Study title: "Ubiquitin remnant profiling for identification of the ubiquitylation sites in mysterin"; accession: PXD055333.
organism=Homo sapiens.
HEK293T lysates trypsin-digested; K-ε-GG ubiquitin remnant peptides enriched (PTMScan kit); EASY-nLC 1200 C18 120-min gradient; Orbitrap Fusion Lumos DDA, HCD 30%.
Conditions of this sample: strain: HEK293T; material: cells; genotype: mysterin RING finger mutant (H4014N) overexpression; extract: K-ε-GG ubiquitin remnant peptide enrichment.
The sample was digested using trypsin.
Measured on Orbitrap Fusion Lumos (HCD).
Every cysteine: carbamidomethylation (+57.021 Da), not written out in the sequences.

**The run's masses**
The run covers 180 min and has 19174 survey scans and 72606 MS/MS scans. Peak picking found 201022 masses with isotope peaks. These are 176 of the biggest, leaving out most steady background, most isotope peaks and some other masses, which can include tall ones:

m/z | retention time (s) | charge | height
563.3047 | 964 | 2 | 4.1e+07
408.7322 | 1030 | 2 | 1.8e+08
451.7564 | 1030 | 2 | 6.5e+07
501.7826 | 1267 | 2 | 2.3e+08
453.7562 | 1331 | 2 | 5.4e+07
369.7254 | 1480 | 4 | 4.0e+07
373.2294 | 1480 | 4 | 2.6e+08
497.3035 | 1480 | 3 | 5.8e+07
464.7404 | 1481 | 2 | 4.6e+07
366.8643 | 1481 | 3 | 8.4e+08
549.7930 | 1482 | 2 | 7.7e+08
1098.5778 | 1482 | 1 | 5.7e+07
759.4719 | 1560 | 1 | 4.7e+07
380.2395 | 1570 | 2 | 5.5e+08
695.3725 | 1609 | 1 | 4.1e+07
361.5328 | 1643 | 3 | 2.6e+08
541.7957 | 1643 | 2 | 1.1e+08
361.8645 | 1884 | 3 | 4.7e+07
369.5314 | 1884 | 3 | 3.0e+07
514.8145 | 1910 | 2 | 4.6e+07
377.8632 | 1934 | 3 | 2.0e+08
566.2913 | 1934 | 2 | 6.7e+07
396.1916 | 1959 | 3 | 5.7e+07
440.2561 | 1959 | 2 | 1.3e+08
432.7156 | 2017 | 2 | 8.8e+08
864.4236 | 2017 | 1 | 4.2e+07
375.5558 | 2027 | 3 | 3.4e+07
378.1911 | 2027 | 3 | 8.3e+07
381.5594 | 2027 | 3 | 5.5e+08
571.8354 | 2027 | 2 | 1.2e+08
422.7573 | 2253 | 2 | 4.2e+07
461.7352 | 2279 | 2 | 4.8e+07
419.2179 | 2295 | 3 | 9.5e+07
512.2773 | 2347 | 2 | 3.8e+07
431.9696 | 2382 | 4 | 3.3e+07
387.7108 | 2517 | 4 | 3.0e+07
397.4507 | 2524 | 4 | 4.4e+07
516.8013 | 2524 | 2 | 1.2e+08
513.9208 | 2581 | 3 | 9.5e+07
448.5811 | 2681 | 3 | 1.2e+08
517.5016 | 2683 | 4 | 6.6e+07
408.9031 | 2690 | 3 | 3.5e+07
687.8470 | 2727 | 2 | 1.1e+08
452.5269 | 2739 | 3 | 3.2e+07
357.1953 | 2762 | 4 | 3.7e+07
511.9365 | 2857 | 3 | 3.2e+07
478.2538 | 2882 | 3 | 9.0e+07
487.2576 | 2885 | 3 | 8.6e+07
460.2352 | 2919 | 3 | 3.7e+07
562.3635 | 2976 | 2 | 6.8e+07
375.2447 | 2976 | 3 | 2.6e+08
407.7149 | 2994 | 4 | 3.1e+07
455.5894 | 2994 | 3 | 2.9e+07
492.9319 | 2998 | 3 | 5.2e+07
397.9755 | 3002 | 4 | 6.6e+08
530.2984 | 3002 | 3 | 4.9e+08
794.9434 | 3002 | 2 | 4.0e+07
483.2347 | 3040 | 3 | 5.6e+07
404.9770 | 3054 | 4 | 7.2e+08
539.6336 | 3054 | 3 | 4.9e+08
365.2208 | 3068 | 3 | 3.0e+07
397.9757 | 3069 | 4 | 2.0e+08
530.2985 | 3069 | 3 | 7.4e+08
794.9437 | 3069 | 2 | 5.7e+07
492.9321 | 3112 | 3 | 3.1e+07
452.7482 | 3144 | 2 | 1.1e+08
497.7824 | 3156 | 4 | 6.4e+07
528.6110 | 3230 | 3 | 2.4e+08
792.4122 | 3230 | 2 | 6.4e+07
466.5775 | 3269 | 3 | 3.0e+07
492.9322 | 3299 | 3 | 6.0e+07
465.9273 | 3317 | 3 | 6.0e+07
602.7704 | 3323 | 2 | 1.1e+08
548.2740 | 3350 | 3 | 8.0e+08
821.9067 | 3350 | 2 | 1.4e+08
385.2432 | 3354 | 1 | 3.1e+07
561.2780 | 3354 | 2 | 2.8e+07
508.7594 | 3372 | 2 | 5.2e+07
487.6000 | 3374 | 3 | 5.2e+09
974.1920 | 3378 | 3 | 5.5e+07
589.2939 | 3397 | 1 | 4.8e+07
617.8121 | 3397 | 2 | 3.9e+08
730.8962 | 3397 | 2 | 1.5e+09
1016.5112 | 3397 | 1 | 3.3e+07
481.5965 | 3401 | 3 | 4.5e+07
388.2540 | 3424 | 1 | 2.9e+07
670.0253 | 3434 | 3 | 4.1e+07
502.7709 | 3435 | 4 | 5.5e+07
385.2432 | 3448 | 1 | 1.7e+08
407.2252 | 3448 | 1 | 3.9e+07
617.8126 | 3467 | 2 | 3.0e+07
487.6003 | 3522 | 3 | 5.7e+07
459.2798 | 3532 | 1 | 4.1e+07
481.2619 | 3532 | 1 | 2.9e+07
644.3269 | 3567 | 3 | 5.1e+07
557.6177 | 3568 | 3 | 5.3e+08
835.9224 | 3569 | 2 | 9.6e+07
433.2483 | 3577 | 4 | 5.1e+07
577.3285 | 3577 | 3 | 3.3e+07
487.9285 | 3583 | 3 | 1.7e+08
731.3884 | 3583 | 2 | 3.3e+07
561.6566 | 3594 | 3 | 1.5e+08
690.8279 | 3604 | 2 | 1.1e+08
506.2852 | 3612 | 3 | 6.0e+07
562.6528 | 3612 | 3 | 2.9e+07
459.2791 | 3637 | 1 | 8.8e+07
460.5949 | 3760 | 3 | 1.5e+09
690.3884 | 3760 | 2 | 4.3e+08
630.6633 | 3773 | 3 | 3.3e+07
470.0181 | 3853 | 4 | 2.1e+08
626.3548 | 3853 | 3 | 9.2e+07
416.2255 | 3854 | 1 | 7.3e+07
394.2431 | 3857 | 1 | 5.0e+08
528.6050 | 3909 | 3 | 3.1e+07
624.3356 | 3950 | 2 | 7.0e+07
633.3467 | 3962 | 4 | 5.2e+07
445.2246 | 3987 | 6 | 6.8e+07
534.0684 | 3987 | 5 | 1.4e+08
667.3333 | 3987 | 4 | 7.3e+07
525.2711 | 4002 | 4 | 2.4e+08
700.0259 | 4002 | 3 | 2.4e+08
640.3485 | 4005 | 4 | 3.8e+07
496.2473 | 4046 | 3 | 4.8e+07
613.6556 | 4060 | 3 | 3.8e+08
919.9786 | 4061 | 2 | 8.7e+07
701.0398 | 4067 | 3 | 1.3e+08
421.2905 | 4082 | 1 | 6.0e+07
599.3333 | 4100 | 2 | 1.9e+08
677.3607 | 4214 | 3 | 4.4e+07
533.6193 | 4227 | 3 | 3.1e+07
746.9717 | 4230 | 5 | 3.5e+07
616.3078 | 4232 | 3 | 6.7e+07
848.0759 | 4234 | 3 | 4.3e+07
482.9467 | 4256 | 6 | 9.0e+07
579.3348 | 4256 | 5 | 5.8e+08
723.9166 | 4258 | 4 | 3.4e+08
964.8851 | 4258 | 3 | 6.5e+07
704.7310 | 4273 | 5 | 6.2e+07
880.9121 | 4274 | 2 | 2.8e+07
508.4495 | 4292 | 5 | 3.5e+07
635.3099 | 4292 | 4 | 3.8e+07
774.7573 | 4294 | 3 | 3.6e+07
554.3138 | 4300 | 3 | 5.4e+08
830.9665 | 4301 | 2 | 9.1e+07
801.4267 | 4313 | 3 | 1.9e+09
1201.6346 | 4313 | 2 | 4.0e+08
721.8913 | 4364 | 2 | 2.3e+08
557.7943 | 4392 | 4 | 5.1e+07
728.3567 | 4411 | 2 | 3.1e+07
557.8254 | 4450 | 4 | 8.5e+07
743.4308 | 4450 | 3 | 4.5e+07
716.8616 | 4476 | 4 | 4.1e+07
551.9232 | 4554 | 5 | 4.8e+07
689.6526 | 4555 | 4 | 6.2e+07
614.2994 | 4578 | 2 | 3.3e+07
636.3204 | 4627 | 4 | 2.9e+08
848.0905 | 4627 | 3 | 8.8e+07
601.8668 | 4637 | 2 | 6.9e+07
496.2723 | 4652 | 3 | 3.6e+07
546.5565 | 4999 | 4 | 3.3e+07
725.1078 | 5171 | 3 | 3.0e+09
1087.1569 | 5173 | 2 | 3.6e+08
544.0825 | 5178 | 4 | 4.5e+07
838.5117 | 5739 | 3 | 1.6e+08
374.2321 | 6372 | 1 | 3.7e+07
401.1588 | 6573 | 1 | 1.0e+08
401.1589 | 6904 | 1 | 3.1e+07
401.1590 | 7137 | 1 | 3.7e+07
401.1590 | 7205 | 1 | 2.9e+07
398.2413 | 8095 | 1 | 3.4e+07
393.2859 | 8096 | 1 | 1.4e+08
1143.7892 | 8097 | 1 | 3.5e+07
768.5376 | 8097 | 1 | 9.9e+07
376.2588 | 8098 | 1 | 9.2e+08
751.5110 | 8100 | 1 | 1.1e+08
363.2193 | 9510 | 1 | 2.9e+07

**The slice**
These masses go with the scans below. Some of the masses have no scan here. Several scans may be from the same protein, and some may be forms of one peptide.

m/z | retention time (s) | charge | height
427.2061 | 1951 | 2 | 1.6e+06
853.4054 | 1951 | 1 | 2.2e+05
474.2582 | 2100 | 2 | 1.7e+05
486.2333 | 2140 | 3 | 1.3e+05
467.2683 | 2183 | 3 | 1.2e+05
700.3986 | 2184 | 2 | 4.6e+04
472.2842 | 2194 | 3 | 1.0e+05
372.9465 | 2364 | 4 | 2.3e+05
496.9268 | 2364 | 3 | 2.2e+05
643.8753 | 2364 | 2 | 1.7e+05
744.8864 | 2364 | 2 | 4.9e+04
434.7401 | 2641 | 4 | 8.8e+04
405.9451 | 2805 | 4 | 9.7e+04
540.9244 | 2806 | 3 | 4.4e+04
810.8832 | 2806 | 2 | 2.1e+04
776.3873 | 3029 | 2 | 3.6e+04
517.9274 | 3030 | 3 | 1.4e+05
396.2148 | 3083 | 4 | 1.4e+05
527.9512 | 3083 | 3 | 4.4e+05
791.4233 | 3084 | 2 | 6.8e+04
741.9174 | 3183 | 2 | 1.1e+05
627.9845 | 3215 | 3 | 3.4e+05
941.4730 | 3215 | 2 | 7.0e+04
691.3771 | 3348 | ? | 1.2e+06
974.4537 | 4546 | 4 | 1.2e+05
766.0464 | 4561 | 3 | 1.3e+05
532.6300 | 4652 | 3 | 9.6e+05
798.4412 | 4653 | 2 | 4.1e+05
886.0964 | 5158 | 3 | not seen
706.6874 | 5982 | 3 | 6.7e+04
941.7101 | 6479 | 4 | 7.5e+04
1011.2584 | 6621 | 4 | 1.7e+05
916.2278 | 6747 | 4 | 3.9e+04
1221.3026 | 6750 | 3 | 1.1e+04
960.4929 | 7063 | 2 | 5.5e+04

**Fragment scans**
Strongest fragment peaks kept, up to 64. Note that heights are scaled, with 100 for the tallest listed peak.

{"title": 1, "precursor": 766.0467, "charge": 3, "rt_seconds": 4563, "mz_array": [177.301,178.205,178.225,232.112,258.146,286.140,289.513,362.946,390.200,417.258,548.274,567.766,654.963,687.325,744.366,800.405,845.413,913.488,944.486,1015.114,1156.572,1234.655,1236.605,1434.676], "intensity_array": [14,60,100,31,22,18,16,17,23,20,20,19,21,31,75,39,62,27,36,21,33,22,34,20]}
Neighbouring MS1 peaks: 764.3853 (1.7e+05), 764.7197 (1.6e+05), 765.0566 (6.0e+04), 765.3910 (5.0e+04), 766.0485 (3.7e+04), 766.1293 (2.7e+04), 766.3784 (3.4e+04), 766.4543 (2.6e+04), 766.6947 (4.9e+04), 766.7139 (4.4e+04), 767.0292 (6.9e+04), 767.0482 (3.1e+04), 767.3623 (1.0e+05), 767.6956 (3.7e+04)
Ion assignments:
390.200 → y2 +K[+114.0429]E
548.274 → y4 +SA
687.325 → b6
800.405 → b7 +L
913.488 → b8 +L
1156.572 → b10 +QD
Best match: RMEAQALLQDYISTQSAK[+114.0429]E [strong, 90%]

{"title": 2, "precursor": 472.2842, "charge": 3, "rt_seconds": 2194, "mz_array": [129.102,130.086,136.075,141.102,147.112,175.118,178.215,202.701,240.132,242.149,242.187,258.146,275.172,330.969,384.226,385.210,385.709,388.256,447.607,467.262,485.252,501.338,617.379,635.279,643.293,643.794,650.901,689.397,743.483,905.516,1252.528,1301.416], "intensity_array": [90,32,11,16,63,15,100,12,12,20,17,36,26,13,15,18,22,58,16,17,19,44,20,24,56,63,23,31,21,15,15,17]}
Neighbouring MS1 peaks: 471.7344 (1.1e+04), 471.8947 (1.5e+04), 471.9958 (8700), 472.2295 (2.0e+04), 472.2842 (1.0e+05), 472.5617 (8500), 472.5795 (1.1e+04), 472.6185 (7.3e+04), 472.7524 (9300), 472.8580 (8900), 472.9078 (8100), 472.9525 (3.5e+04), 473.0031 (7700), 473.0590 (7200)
Ion assignments:
147.112 → y1 +K
275.172 → y2 +Q
388.256 → y3 +L
501.338 → y4 +I
743.483 → y5 +K[+114.0429]
242.187 → b2 +KL
129.102 → y1-18
130.086 → y1-17
258.146 → y2-17
467.262 → b4-17
Best match: KLQNSTK[+114.0429]ILQK [very strong, 99%]

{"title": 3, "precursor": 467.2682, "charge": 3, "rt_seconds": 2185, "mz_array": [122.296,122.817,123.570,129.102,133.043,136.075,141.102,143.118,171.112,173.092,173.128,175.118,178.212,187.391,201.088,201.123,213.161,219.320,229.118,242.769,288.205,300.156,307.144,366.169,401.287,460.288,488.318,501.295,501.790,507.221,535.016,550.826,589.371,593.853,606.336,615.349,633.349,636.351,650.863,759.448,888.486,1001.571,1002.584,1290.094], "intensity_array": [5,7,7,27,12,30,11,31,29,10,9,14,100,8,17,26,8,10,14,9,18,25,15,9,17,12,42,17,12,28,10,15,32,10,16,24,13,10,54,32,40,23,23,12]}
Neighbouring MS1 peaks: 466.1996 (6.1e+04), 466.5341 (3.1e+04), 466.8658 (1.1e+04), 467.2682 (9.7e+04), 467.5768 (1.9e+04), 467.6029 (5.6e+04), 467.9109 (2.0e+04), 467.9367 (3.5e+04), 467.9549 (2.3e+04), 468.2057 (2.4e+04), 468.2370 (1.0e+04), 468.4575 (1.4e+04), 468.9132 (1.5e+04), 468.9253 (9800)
Ion assignments:
460.288 → y5
759.448 → y7 +GK[+114.0429]
888.486 → y8 +E
1001.571 → y9 +L
501.295 → y9^2+
550.826 → y10^2+ +V
615.349 → y11^2+ +E
650.863 → y12^2+ +A
171.112 → b2 +VA
300.156 → b3 +E
129.102 → y1-18
606.336 → y11-18^2+
143.118 → a2
Best match: VAEVLEGK[+114.0429]GAGKK [strong, 90%]; alternatively VAEVLEGKGAGK[+114.0429]K [very weak, 5%]
Positional isomers that this scan does not fully resolve.

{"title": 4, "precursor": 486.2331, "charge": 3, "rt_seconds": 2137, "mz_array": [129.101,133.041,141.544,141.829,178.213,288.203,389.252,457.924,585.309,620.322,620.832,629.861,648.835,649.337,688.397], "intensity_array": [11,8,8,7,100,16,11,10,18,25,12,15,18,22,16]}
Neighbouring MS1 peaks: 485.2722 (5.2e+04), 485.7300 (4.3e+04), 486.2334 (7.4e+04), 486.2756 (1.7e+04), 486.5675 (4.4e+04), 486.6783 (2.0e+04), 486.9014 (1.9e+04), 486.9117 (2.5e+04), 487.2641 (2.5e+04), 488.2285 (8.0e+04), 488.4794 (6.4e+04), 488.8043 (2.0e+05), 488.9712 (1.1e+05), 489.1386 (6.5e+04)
Ion assignments:
389.252 → y2 +K[+114.0429]K
688.397 → y5 +EAV
620.322 → y10^2+
648.835 → y11^2+ +G
129.101 → y1-18
133.041 → a1
649.337 → y11^2+ M+1
Best match: CGAEDHVEAVK[+114.0429]K [moderate, 80%]; alternatively CGAEDHVEAVKK[+114.0429] [very weak, 10%]
Positional isomers that this scan does not fully resolve.

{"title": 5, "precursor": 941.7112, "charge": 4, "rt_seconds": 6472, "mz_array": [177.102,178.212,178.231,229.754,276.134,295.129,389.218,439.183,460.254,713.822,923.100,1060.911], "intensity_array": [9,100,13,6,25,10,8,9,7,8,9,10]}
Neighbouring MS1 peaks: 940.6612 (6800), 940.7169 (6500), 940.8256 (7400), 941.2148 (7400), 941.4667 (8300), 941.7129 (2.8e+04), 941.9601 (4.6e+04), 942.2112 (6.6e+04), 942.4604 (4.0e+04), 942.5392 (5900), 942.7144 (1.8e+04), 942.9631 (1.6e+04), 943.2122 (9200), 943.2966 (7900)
Ion assignments:
295.129 → y2 +FE
439.183 → y4 +SG
276.134 → b2 +FQ
389.218 → b3 +I
460.254 → b4 +A
Best match: FQIATVTEK[+114.0429]GVEIEGPLSTETNWDIAHMISGFE [weak, 60%]

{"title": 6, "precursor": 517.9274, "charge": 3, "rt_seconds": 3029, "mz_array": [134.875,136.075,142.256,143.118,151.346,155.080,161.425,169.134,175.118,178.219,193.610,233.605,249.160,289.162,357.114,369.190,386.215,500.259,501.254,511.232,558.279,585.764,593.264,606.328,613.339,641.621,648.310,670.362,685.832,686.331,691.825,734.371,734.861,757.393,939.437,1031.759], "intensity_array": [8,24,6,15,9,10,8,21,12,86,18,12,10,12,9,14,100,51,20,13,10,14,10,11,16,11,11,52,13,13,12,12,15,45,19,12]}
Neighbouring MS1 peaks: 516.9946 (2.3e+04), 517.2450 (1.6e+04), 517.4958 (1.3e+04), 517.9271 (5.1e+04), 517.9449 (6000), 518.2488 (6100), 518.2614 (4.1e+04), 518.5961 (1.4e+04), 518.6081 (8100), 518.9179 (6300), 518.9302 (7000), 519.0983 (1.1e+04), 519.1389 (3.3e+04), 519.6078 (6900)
Ion assignments:
175.118 → y1 +R
289.162 → y3 +GG
386.215 → y4 +P
193.610 → y4^2+
500.259 → y5 +N
613.339 → y6 +L
670.362 → y7 +G
757.393 → y8 +S
648.310 → b5
939.437 → b8 +FSG
369.190 → y4-17
155.080 → internal-PG
136.075 → Imm-Y
Best match: GK[+114.0429]YGQFSGLNPGGR [very strong, 99%]

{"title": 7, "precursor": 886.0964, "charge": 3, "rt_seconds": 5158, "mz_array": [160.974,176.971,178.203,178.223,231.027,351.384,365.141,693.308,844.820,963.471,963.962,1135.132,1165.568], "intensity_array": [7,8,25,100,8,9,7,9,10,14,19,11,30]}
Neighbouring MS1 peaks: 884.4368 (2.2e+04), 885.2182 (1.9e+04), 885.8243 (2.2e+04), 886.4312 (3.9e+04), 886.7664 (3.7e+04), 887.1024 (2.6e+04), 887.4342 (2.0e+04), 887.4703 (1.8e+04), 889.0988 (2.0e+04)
Ion assignments:
1165.568 → y10
963.471 → y16^2+
Best match: ELM[+15.9949]ELVWGTK[+114.0429]SSPGLSDTIFCR [weak, 60%]

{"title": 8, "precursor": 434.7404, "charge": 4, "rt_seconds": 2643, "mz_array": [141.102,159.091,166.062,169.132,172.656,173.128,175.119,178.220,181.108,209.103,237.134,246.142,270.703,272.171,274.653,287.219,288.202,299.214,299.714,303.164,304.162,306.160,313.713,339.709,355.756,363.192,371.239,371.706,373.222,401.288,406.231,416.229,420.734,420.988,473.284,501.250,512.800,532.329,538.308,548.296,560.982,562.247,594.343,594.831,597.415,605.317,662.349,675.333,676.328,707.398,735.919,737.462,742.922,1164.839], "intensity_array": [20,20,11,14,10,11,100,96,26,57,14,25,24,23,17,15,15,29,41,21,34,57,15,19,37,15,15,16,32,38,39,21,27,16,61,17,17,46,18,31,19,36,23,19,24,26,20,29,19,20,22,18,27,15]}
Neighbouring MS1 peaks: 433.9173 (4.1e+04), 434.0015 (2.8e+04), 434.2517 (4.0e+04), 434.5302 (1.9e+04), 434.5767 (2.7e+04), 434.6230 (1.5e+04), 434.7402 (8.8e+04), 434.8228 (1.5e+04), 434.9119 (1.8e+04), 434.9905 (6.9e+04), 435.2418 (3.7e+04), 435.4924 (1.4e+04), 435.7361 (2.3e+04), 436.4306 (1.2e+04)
Ion assignments:
175.119 → y1 +R
306.160 → y2 +M
548.296 → y3 +K[+114.0429]
274.653 → y3^2+
605.317 → y4 +G
303.164 → y4^2+
662.349 → y5 +G
209.103 → b2 +HA
339.709 → b6^2+
473.284 → b9^2+ +PLG
594.831 → b12^2+ +EGG
181.108 → a2
Best match: HASLIRPLGEGGK[+114.0429]MR [very strong, 99%]

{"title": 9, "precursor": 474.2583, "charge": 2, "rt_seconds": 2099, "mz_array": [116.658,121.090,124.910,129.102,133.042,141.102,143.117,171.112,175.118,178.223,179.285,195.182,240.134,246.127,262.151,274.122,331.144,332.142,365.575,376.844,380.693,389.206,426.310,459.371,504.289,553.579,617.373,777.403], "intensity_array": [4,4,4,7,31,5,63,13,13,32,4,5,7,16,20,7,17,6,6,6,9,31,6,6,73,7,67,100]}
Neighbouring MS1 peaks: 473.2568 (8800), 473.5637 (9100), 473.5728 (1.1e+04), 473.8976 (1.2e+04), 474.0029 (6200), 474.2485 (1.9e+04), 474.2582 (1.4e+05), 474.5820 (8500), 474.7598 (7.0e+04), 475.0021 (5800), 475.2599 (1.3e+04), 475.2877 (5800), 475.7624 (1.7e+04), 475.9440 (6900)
Ion assignments:
175.118 → y1 +R
262.151 → y2 +S
504.289 → y3 +K[+114.0429]
617.373 → y4 +L
777.403 → y5 +C
389.206 → y5^2+
171.112 → b2 +GL
331.144 → b3 +C
380.693 → y5-17^2+
143.117 → a2
246.127 → internal-LC-28
274.122 → internal-LC
133.042 → Imm-C(cam)
Best match: GLCLK[+114.0429]SR [weak, 50%]; alternatively GLCIK[+114.0429]SR [weak, 50%]
Mass alone cannot separate the I and L versions.

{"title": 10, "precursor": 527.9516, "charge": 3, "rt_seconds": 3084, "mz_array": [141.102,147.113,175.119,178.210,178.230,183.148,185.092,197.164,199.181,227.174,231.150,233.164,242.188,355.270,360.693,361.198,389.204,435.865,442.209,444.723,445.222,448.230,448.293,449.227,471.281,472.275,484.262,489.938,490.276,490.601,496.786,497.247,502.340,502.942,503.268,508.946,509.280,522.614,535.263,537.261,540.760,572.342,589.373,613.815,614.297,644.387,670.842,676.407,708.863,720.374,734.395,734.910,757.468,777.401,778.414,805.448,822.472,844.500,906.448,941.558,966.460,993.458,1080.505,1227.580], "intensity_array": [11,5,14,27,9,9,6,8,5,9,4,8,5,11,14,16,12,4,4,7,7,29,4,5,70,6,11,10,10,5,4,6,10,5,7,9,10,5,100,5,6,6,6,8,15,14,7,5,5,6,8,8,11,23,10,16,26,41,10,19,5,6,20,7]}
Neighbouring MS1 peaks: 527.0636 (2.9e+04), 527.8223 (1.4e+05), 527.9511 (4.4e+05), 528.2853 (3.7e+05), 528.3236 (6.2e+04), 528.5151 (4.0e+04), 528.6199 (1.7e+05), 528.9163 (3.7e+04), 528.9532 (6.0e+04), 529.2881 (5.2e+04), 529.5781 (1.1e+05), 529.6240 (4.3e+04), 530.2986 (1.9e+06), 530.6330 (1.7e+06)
Ion assignments:
175.119 → y1 +R
361.198 → y2 +W
448.230 → y3 +S
535.263 → y4 +S
777.401 → y5 +K[+114.0429]
389.204 → y5^2+
906.448 → y6 +E
497.247 → y7^2+ +S
1080.505 → y8 +S
540.760 → y8^2+
1227.580 → y9 +F
614.297 → y9^2+
670.842 → y10^2+ +L
242.188 → b2 +KL
355.270 → b3 +L
502.340 → b4 +F
589.373 → b5 +S
676.407 → b6 +S
805.448 → b7 +E
444.723 → y6-18^2+
572.342 → b5-17
199.181 → internal-LL-28
227.174 → internal-LL
445.222 → y6-18^2+ M+1
Best match: KLLFSSEK[+114.0429]SSWR [very strong, 99%]

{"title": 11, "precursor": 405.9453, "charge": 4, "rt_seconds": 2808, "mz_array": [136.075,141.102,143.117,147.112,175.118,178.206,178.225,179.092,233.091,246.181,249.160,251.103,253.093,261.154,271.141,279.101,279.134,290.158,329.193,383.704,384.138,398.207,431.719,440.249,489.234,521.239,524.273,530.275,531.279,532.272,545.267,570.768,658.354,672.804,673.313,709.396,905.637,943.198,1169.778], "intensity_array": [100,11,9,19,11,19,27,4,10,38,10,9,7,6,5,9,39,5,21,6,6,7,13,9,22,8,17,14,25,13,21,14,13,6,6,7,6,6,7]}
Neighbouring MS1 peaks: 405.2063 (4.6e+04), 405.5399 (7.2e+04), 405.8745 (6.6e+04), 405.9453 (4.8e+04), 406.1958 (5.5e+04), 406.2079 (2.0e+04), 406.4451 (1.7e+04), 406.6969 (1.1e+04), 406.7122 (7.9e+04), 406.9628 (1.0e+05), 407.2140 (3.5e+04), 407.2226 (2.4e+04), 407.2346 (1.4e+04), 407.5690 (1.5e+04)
Ion assignments:
175.118 → y1 +R
431.719 → y5^2+
489.234 → y6^2+ +D
570.768 → y7^2+ +Y
672.804 → y9^2+ +GF
249.160 → a2
136.075 → Imm-Y
Best match: IYGFYDECK[+114.0429]RR [very strong, 99%]

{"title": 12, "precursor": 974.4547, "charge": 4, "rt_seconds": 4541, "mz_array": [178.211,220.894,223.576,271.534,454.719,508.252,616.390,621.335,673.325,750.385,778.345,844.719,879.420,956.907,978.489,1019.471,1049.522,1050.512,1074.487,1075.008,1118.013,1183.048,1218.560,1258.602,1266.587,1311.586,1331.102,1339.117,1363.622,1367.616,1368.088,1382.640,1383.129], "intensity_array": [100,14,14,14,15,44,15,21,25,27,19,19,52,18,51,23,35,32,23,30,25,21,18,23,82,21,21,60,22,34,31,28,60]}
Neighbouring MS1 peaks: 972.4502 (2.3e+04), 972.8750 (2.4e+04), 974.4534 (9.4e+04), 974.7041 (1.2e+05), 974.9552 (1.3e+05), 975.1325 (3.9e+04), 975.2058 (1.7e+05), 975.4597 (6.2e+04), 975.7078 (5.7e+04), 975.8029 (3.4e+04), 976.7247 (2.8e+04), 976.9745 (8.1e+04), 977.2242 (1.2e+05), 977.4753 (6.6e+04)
Ion assignments:
508.252 → y4
621.335 → y5 +L
750.385 → y6 +E
879.420 → y7 +E
978.489 → y8 +V
1049.522 → y9 +A
1074.487 → y19^2+
1118.013 → y20^2+ +S
1266.587 → y23^2+ +PAE
844.719 → y23^3+
1019.471 → b9
1363.622 → b13
1258.602 → b12-18
673.325 → b13-18^2+
Best match: GK[+114.0429]TTEETASISGSPAESSCQVEHSSALAVEELGFER [strong, 90%]

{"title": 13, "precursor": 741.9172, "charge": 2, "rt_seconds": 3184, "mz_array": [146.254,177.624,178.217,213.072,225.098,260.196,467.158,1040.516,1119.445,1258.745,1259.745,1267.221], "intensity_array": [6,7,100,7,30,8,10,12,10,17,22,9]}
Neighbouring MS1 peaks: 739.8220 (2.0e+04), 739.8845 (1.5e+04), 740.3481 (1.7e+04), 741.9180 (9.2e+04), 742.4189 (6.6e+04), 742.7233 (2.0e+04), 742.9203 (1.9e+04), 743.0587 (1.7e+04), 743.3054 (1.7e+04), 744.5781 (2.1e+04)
Ion assignments:
260.196 → y2 +LK
1258.745 → y11
225.098 → b2 +SH
1259.745 → y11 M+1
Best match: SHGTEK[+114.0429]ALTALLK [weak, 60%]

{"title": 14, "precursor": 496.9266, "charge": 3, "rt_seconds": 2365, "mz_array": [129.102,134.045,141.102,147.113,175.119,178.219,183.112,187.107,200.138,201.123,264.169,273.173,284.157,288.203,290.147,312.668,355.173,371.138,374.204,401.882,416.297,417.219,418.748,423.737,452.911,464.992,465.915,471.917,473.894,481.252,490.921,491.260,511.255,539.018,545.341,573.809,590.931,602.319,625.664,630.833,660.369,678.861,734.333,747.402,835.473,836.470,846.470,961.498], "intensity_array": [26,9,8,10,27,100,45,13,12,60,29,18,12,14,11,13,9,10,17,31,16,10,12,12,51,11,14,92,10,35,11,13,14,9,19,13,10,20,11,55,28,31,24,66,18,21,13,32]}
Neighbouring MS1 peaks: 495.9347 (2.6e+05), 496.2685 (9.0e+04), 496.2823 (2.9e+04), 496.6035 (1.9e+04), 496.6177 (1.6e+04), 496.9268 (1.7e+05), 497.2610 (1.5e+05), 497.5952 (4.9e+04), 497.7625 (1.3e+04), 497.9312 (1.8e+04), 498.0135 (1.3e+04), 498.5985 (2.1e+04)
Ion assignments:
175.119 → y1 +R
288.203 → y2 +L
416.297 → y3 +K
545.341 → y4 +E
273.173 → y4^2+
660.369 → y5 +D
747.402 → y6 +S
374.204 → y6^2+
846.470 → y7 +V
423.737 → y7^2+
961.498 → y8 +D
481.252 → y8^2+
602.319 → y9^2+ +K[+114.0429]
401.882 → y9^3+
630.833 → y10^2+ +G
200.138 → y3-17^2+
264.169 → y4-18^2+
511.255 → b4-17
201.123 → a2
490.921 → p-18^3+
187.107 → internal-VS
491.260 → p-18^3+ M+1
Best match: EVGK[+114.0429]DVSDEKLR [very strong, 99%]

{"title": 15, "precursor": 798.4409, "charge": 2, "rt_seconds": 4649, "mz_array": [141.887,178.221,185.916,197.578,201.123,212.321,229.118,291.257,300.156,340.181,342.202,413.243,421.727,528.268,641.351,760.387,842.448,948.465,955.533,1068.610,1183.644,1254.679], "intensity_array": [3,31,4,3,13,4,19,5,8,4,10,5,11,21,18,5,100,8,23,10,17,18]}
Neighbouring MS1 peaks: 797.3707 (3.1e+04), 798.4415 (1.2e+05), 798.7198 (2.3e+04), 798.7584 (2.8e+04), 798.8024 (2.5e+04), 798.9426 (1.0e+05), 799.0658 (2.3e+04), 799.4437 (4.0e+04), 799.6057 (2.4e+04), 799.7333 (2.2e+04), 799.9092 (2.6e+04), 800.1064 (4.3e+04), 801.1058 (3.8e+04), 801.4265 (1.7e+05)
Ion assignments:
842.448 → y6
421.727 → y6^2+
955.533 → y7 +I
1068.610 → y8 +L
1183.644 → y9 +D
1254.679 → y10 +A
229.118 → b2 +DI
342.202 → b3 +L
413.243 → b4 +A
528.268 → b5 +D
641.351 → b6 +L
201.123 → a2
300.156 → internal-LAD
Best match: DILADLIPK[+114.0429]EQAR [very strong, 99%]

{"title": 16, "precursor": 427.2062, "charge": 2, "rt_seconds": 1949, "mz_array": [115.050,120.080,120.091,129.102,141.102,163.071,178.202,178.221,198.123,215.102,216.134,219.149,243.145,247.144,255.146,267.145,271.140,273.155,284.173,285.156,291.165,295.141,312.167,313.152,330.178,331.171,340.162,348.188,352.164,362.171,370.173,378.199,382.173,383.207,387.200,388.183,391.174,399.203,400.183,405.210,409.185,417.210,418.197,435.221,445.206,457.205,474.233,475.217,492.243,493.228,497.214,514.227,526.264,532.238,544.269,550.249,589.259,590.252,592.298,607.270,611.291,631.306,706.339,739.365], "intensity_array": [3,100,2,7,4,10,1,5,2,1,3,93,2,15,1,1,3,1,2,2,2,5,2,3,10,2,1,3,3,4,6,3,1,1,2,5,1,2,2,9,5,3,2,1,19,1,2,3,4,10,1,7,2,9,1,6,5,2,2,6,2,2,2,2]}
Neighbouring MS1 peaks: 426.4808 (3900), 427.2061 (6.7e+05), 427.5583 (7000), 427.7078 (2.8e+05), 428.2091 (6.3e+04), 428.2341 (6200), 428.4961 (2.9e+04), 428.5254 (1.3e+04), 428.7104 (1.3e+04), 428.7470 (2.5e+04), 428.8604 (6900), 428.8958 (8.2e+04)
Ion assignments:
163.071 → y2 +SG
405.210 → y3 +K[+114.0429]
492.243 → y4 +S
607.270 → y5 +D
706.339 → y6 +V
247.144 → b2 +FV
362.171 → b3 +D
387.200 → y3-18
388.183 → y3-17
474.233 → y4-18
475.217 → y4-17
589.259 → y5-18
219.149 → a2
418.197 → p-18^2+
215.102 → internal-VD
312.167 → internal-SK[+114.0429]-18
330.178 → internal-SK[+114.0429]
417.210 → internal-SK[+114.0429]S
445.206 → internal-DSK[+114.0429]
532.238 → internal-DSK[+114.0429]S
120.080 → Imm-F
Best match: FVDSK[+114.0429]SG [very strong, 99%]

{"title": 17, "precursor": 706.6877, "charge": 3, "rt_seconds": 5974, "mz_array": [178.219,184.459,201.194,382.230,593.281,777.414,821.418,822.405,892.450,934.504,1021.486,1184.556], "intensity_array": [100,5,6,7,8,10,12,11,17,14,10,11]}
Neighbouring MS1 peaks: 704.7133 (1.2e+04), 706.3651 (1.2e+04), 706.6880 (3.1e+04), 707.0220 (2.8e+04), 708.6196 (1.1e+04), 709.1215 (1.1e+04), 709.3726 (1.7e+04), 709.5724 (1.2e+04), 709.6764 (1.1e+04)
Ion assignments:
777.414 → y7
892.450 → y8 +D
1021.486 → y9 +E
1184.556 → y10 +Y
821.418 → b6
934.504 → b7 +I
Best match: TKYWELIYEDSMDLIAK [strong, 90%]

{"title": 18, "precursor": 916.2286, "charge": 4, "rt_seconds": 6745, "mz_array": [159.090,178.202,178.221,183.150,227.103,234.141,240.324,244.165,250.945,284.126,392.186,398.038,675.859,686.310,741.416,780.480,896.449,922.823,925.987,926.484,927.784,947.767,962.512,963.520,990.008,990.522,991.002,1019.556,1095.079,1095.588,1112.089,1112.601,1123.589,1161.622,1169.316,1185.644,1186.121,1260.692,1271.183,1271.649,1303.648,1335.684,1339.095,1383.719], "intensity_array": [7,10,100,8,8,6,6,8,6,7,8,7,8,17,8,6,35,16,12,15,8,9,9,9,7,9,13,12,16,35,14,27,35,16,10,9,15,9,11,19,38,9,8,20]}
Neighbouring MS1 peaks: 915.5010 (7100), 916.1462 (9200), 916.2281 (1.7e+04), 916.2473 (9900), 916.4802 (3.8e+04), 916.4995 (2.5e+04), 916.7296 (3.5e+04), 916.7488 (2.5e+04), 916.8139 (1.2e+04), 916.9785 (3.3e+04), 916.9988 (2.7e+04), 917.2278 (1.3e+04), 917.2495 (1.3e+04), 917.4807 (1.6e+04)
Ion assignments:
234.141 → y2 +SK
1303.648 → y11
962.512 → y17^2+
1112.089 → y19^2+ +WL
1185.644 → y20^2+ +F
1383.719 → y24^2+
922.823 → y24^3+
686.310 → b6
392.186 → b7^2+ +P
896.449 → b8 +L
926.484 → b16^2+
1123.589 → b20^2+
284.126 → internal-PEG
159.090 → Imm-W
Best match: AK[+114.0429]GGEEPLPEGLFWLLVTGHIPTEEQVSWLSK [strong, 90%]

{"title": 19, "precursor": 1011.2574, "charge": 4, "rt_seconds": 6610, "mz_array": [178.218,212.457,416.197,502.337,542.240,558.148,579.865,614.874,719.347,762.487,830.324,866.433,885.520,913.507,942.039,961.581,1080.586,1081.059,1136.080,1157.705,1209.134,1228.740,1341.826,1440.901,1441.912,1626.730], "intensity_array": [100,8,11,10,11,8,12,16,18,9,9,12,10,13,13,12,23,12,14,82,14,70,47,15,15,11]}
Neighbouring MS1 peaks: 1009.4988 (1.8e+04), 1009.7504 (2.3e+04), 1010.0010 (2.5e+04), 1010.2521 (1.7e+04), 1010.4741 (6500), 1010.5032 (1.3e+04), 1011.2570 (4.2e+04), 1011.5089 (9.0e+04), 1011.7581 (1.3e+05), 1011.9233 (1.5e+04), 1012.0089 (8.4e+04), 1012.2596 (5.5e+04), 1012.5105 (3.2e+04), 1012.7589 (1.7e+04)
Ion assignments:
502.337 → y3 +LK[+114.0429]K
762.487 → y5 +FL
961.581 → y7 +QA
1157.705 → y9 +PV
1228.740 → y10 +A
614.874 → y10^2+
1341.826 → y11 +I
1440.901 → y12 +V
913.507 → y16^2+
942.039 → y17^2+ +G
416.197 → b3 +WTQ
719.347 → b6 +GFV
866.433 → b7 +F
1626.730 → b15
1441.912 → y12 M+1
Best match: WTQGFVFSESEGSALEQFEGGPCAVIAPVQAFLLK[+114.0429]K [strong, 90%]

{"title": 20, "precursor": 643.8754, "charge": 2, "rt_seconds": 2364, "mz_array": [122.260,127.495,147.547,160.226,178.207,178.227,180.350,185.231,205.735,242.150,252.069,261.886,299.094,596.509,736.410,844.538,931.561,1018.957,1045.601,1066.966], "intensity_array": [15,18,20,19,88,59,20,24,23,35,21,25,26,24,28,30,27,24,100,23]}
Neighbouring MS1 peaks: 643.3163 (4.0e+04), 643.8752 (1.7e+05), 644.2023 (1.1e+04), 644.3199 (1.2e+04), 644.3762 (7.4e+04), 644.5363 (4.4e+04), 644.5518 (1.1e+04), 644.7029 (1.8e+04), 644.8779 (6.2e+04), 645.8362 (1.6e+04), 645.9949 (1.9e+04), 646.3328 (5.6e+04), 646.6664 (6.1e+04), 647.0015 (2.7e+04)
Ion assignments:
844.538 → y6
931.561 → y7 +S
1045.601 → y8 +N
242.150 → b2 +LQ
Best match: LQNSTK[+114.0429]ILQK [moderate, 80%]; alternatively LQNSTKILQK[+114.0429] [very weak, 10%]
Positional isomers that this scan does not fully resolve.

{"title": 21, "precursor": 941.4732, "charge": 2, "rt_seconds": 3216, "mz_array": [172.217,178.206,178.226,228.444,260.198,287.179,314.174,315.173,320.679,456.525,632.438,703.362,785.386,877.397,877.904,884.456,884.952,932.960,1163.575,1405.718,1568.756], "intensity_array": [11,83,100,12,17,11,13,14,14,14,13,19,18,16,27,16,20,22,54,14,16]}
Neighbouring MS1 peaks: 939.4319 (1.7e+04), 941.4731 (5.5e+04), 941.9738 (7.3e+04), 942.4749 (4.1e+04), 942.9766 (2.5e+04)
Ion assignments:
260.198 → y2 +LK
1163.575 → y10
1405.718 → y11 +K[+114.0429]
703.362 → y11^2+
314.174 → b3 +LAE
932.960 → p-17^2+
Best match: LAEYK[+114.0429]CNTNTAIELK [strong, 90%]

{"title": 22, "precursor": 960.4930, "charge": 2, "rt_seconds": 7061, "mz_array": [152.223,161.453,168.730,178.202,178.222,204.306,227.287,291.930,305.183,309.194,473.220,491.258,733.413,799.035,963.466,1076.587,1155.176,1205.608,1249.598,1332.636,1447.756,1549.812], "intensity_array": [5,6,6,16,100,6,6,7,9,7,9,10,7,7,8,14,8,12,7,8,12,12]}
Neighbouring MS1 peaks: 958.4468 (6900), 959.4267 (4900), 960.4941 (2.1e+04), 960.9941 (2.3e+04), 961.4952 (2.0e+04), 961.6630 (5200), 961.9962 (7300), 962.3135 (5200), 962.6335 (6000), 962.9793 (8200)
Ion assignments:
305.183 → y3 +GTK
491.258 → y4 +W
1076.587 → y9
1205.608 → y10 +E
1447.756 → y11 +K[+114.0429]
473.220 → b4
Best match: [+42.0106]-SELTK[+114.0429]ELMELVWGTK [strong, 90%]

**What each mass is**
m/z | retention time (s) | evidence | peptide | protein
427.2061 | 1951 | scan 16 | FVDSK[+114.0429]SG | CS
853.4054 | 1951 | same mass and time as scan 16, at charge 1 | FVDSK[+114.0429]SG | CS
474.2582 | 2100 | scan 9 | GLCLK[+114.0429]SR (I or L uncertain) | PPP1CA (or a close relative)
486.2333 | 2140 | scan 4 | CGAEDHVEAVK[+114.0429]K (site uncertain) | AARSD1
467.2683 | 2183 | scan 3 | VAEVLEGK[+114.0429]GAGKK (site uncertain) | AARSD1
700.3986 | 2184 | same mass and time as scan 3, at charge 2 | VAEVLEGK[+114.0429]GAGKK (site uncertain) | AARSD1
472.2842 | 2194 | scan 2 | KLQNSTK[+114.0429]ILQK | AARSD1
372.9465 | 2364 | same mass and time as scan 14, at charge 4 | EVGK[+114.0429]DVSDEKLR | CS
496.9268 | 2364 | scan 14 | EVGK[+114.0429]DVSDEKLR | CS
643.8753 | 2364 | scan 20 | LQNSTK[+114.0429]ILQK (site uncertain) | AARSD1
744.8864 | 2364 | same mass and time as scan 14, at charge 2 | EVGK[+114.0429]DVSDEKLR | CS
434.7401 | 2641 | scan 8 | HASLIRPLGEGGK[+114.0429]MR | COG5
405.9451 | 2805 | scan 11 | IYGFYDECK[+114.0429]RR | PPP1CA (or a close relative)
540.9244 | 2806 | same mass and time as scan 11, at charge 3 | IYGFYDECK[+114.0429]RR | PPP1CA (or a close relative)
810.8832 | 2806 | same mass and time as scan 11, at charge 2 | IYGFYDECK[+114.0429]RR | PPP1CA (or a close relative)
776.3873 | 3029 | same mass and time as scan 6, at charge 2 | GK[+114.0429]YGQFSGLNPGGR | PPP1CA
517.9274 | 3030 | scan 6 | GK[+114.0429]YGQFSGLNPGGR | PPP1CA
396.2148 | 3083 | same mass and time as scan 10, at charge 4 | KLLFSSEK[+114.0429]SSWR | MINDY3
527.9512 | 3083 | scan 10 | KLLFSSEK[+114.0429]SSWR | MINDY3
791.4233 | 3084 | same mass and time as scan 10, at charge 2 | KLLFSSEK[+114.0429]SSWR | MINDY3
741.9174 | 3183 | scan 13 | SHGTEK[+114.0429]ALTALLK (uncertain) | AARSD1, if the peptide is right
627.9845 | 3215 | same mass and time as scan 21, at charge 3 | LAEYK[+114.0429]CNTNTAIELK | HAT1
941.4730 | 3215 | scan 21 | LAEYK[+114.0429]CNTNTAIELK | HAT1
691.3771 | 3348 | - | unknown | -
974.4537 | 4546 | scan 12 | GK[+114.0429]TTEETASISGSPAESSCQVEHSSALAVEELGFER | MINDY3
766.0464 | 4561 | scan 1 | RMEAQALLQDYISTQSAK[+114.0429]E | AARSD1
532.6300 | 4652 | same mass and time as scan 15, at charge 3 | DILADLIPK[+114.0429]EQAR | CS
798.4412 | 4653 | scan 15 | DILADLIPK[+114.0429]EQAR | CS
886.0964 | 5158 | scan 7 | ELM[+15.9949]ELVWGTK[+114.0429]SSPGLSDTIFCR (uncertain) | MINDY3, if the peptide is right
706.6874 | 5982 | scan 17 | TKYWELIYEDSMDLIAK | CS
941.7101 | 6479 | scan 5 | FQIATVTEK[+114.0429]GVEIEGPLSTETNWDIAHMISGFE (uncertain) | PSMB4, if the peptide is right
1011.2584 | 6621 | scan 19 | WTQGFVFSESEGSALEQFEGGPCAVIAPVQAFLLK[+114.0429]K | MINDY3
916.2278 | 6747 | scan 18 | AK[+114.0429]GGEEPLPEGLFWLLVTGHIPTEEQVSWLSK | CS
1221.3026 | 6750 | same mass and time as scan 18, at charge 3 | AK[+114.0429]GGEEPLPEGLFWLLVTGHIPTEEQVSWLSK | CS
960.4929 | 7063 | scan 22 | [+42.0106]-SELTK[+114.0429]ELMELVWGTK | MINDY3

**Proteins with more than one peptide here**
- Scans 1, 2, 3, 4 and 20: 5 peptides of Alanyl-tRNA editing protein Aarsd1 (AARSD1, Q9BTE6). These scans cover residues 266-287, 369-381 and 394-412 of its 412 residues. Scan 13 may belong here too.
- Scans 6, 9 and 11: 3 peptides of Serine/threonine-protein phosphatase PP1-alpha catalytic subunit (PPP1CA, P62136). These scans cover residues 37-43, 133-143 and 304-317 of its 330 residues. 2 of the peptides could also come from a close relative.
- Scans 10, 12, 19 and 22: 4 peptides of Ubiquitin carboxyl-terminal hydrolase MINDY-3 (MINDY3, Q9H8M7). These scans cover residues 2-16, 29-75 and 113-148 of its 445 residues. Scan 7 may belong here too.
- Scans 14, 15, 16, 17 and 18: 5 peptides of Citrate synthase, mitochondrial (CS, O75390). These scans cover residues 35-47, 108-139, 192-208, 318-329 and 460-466 of its 466 residues.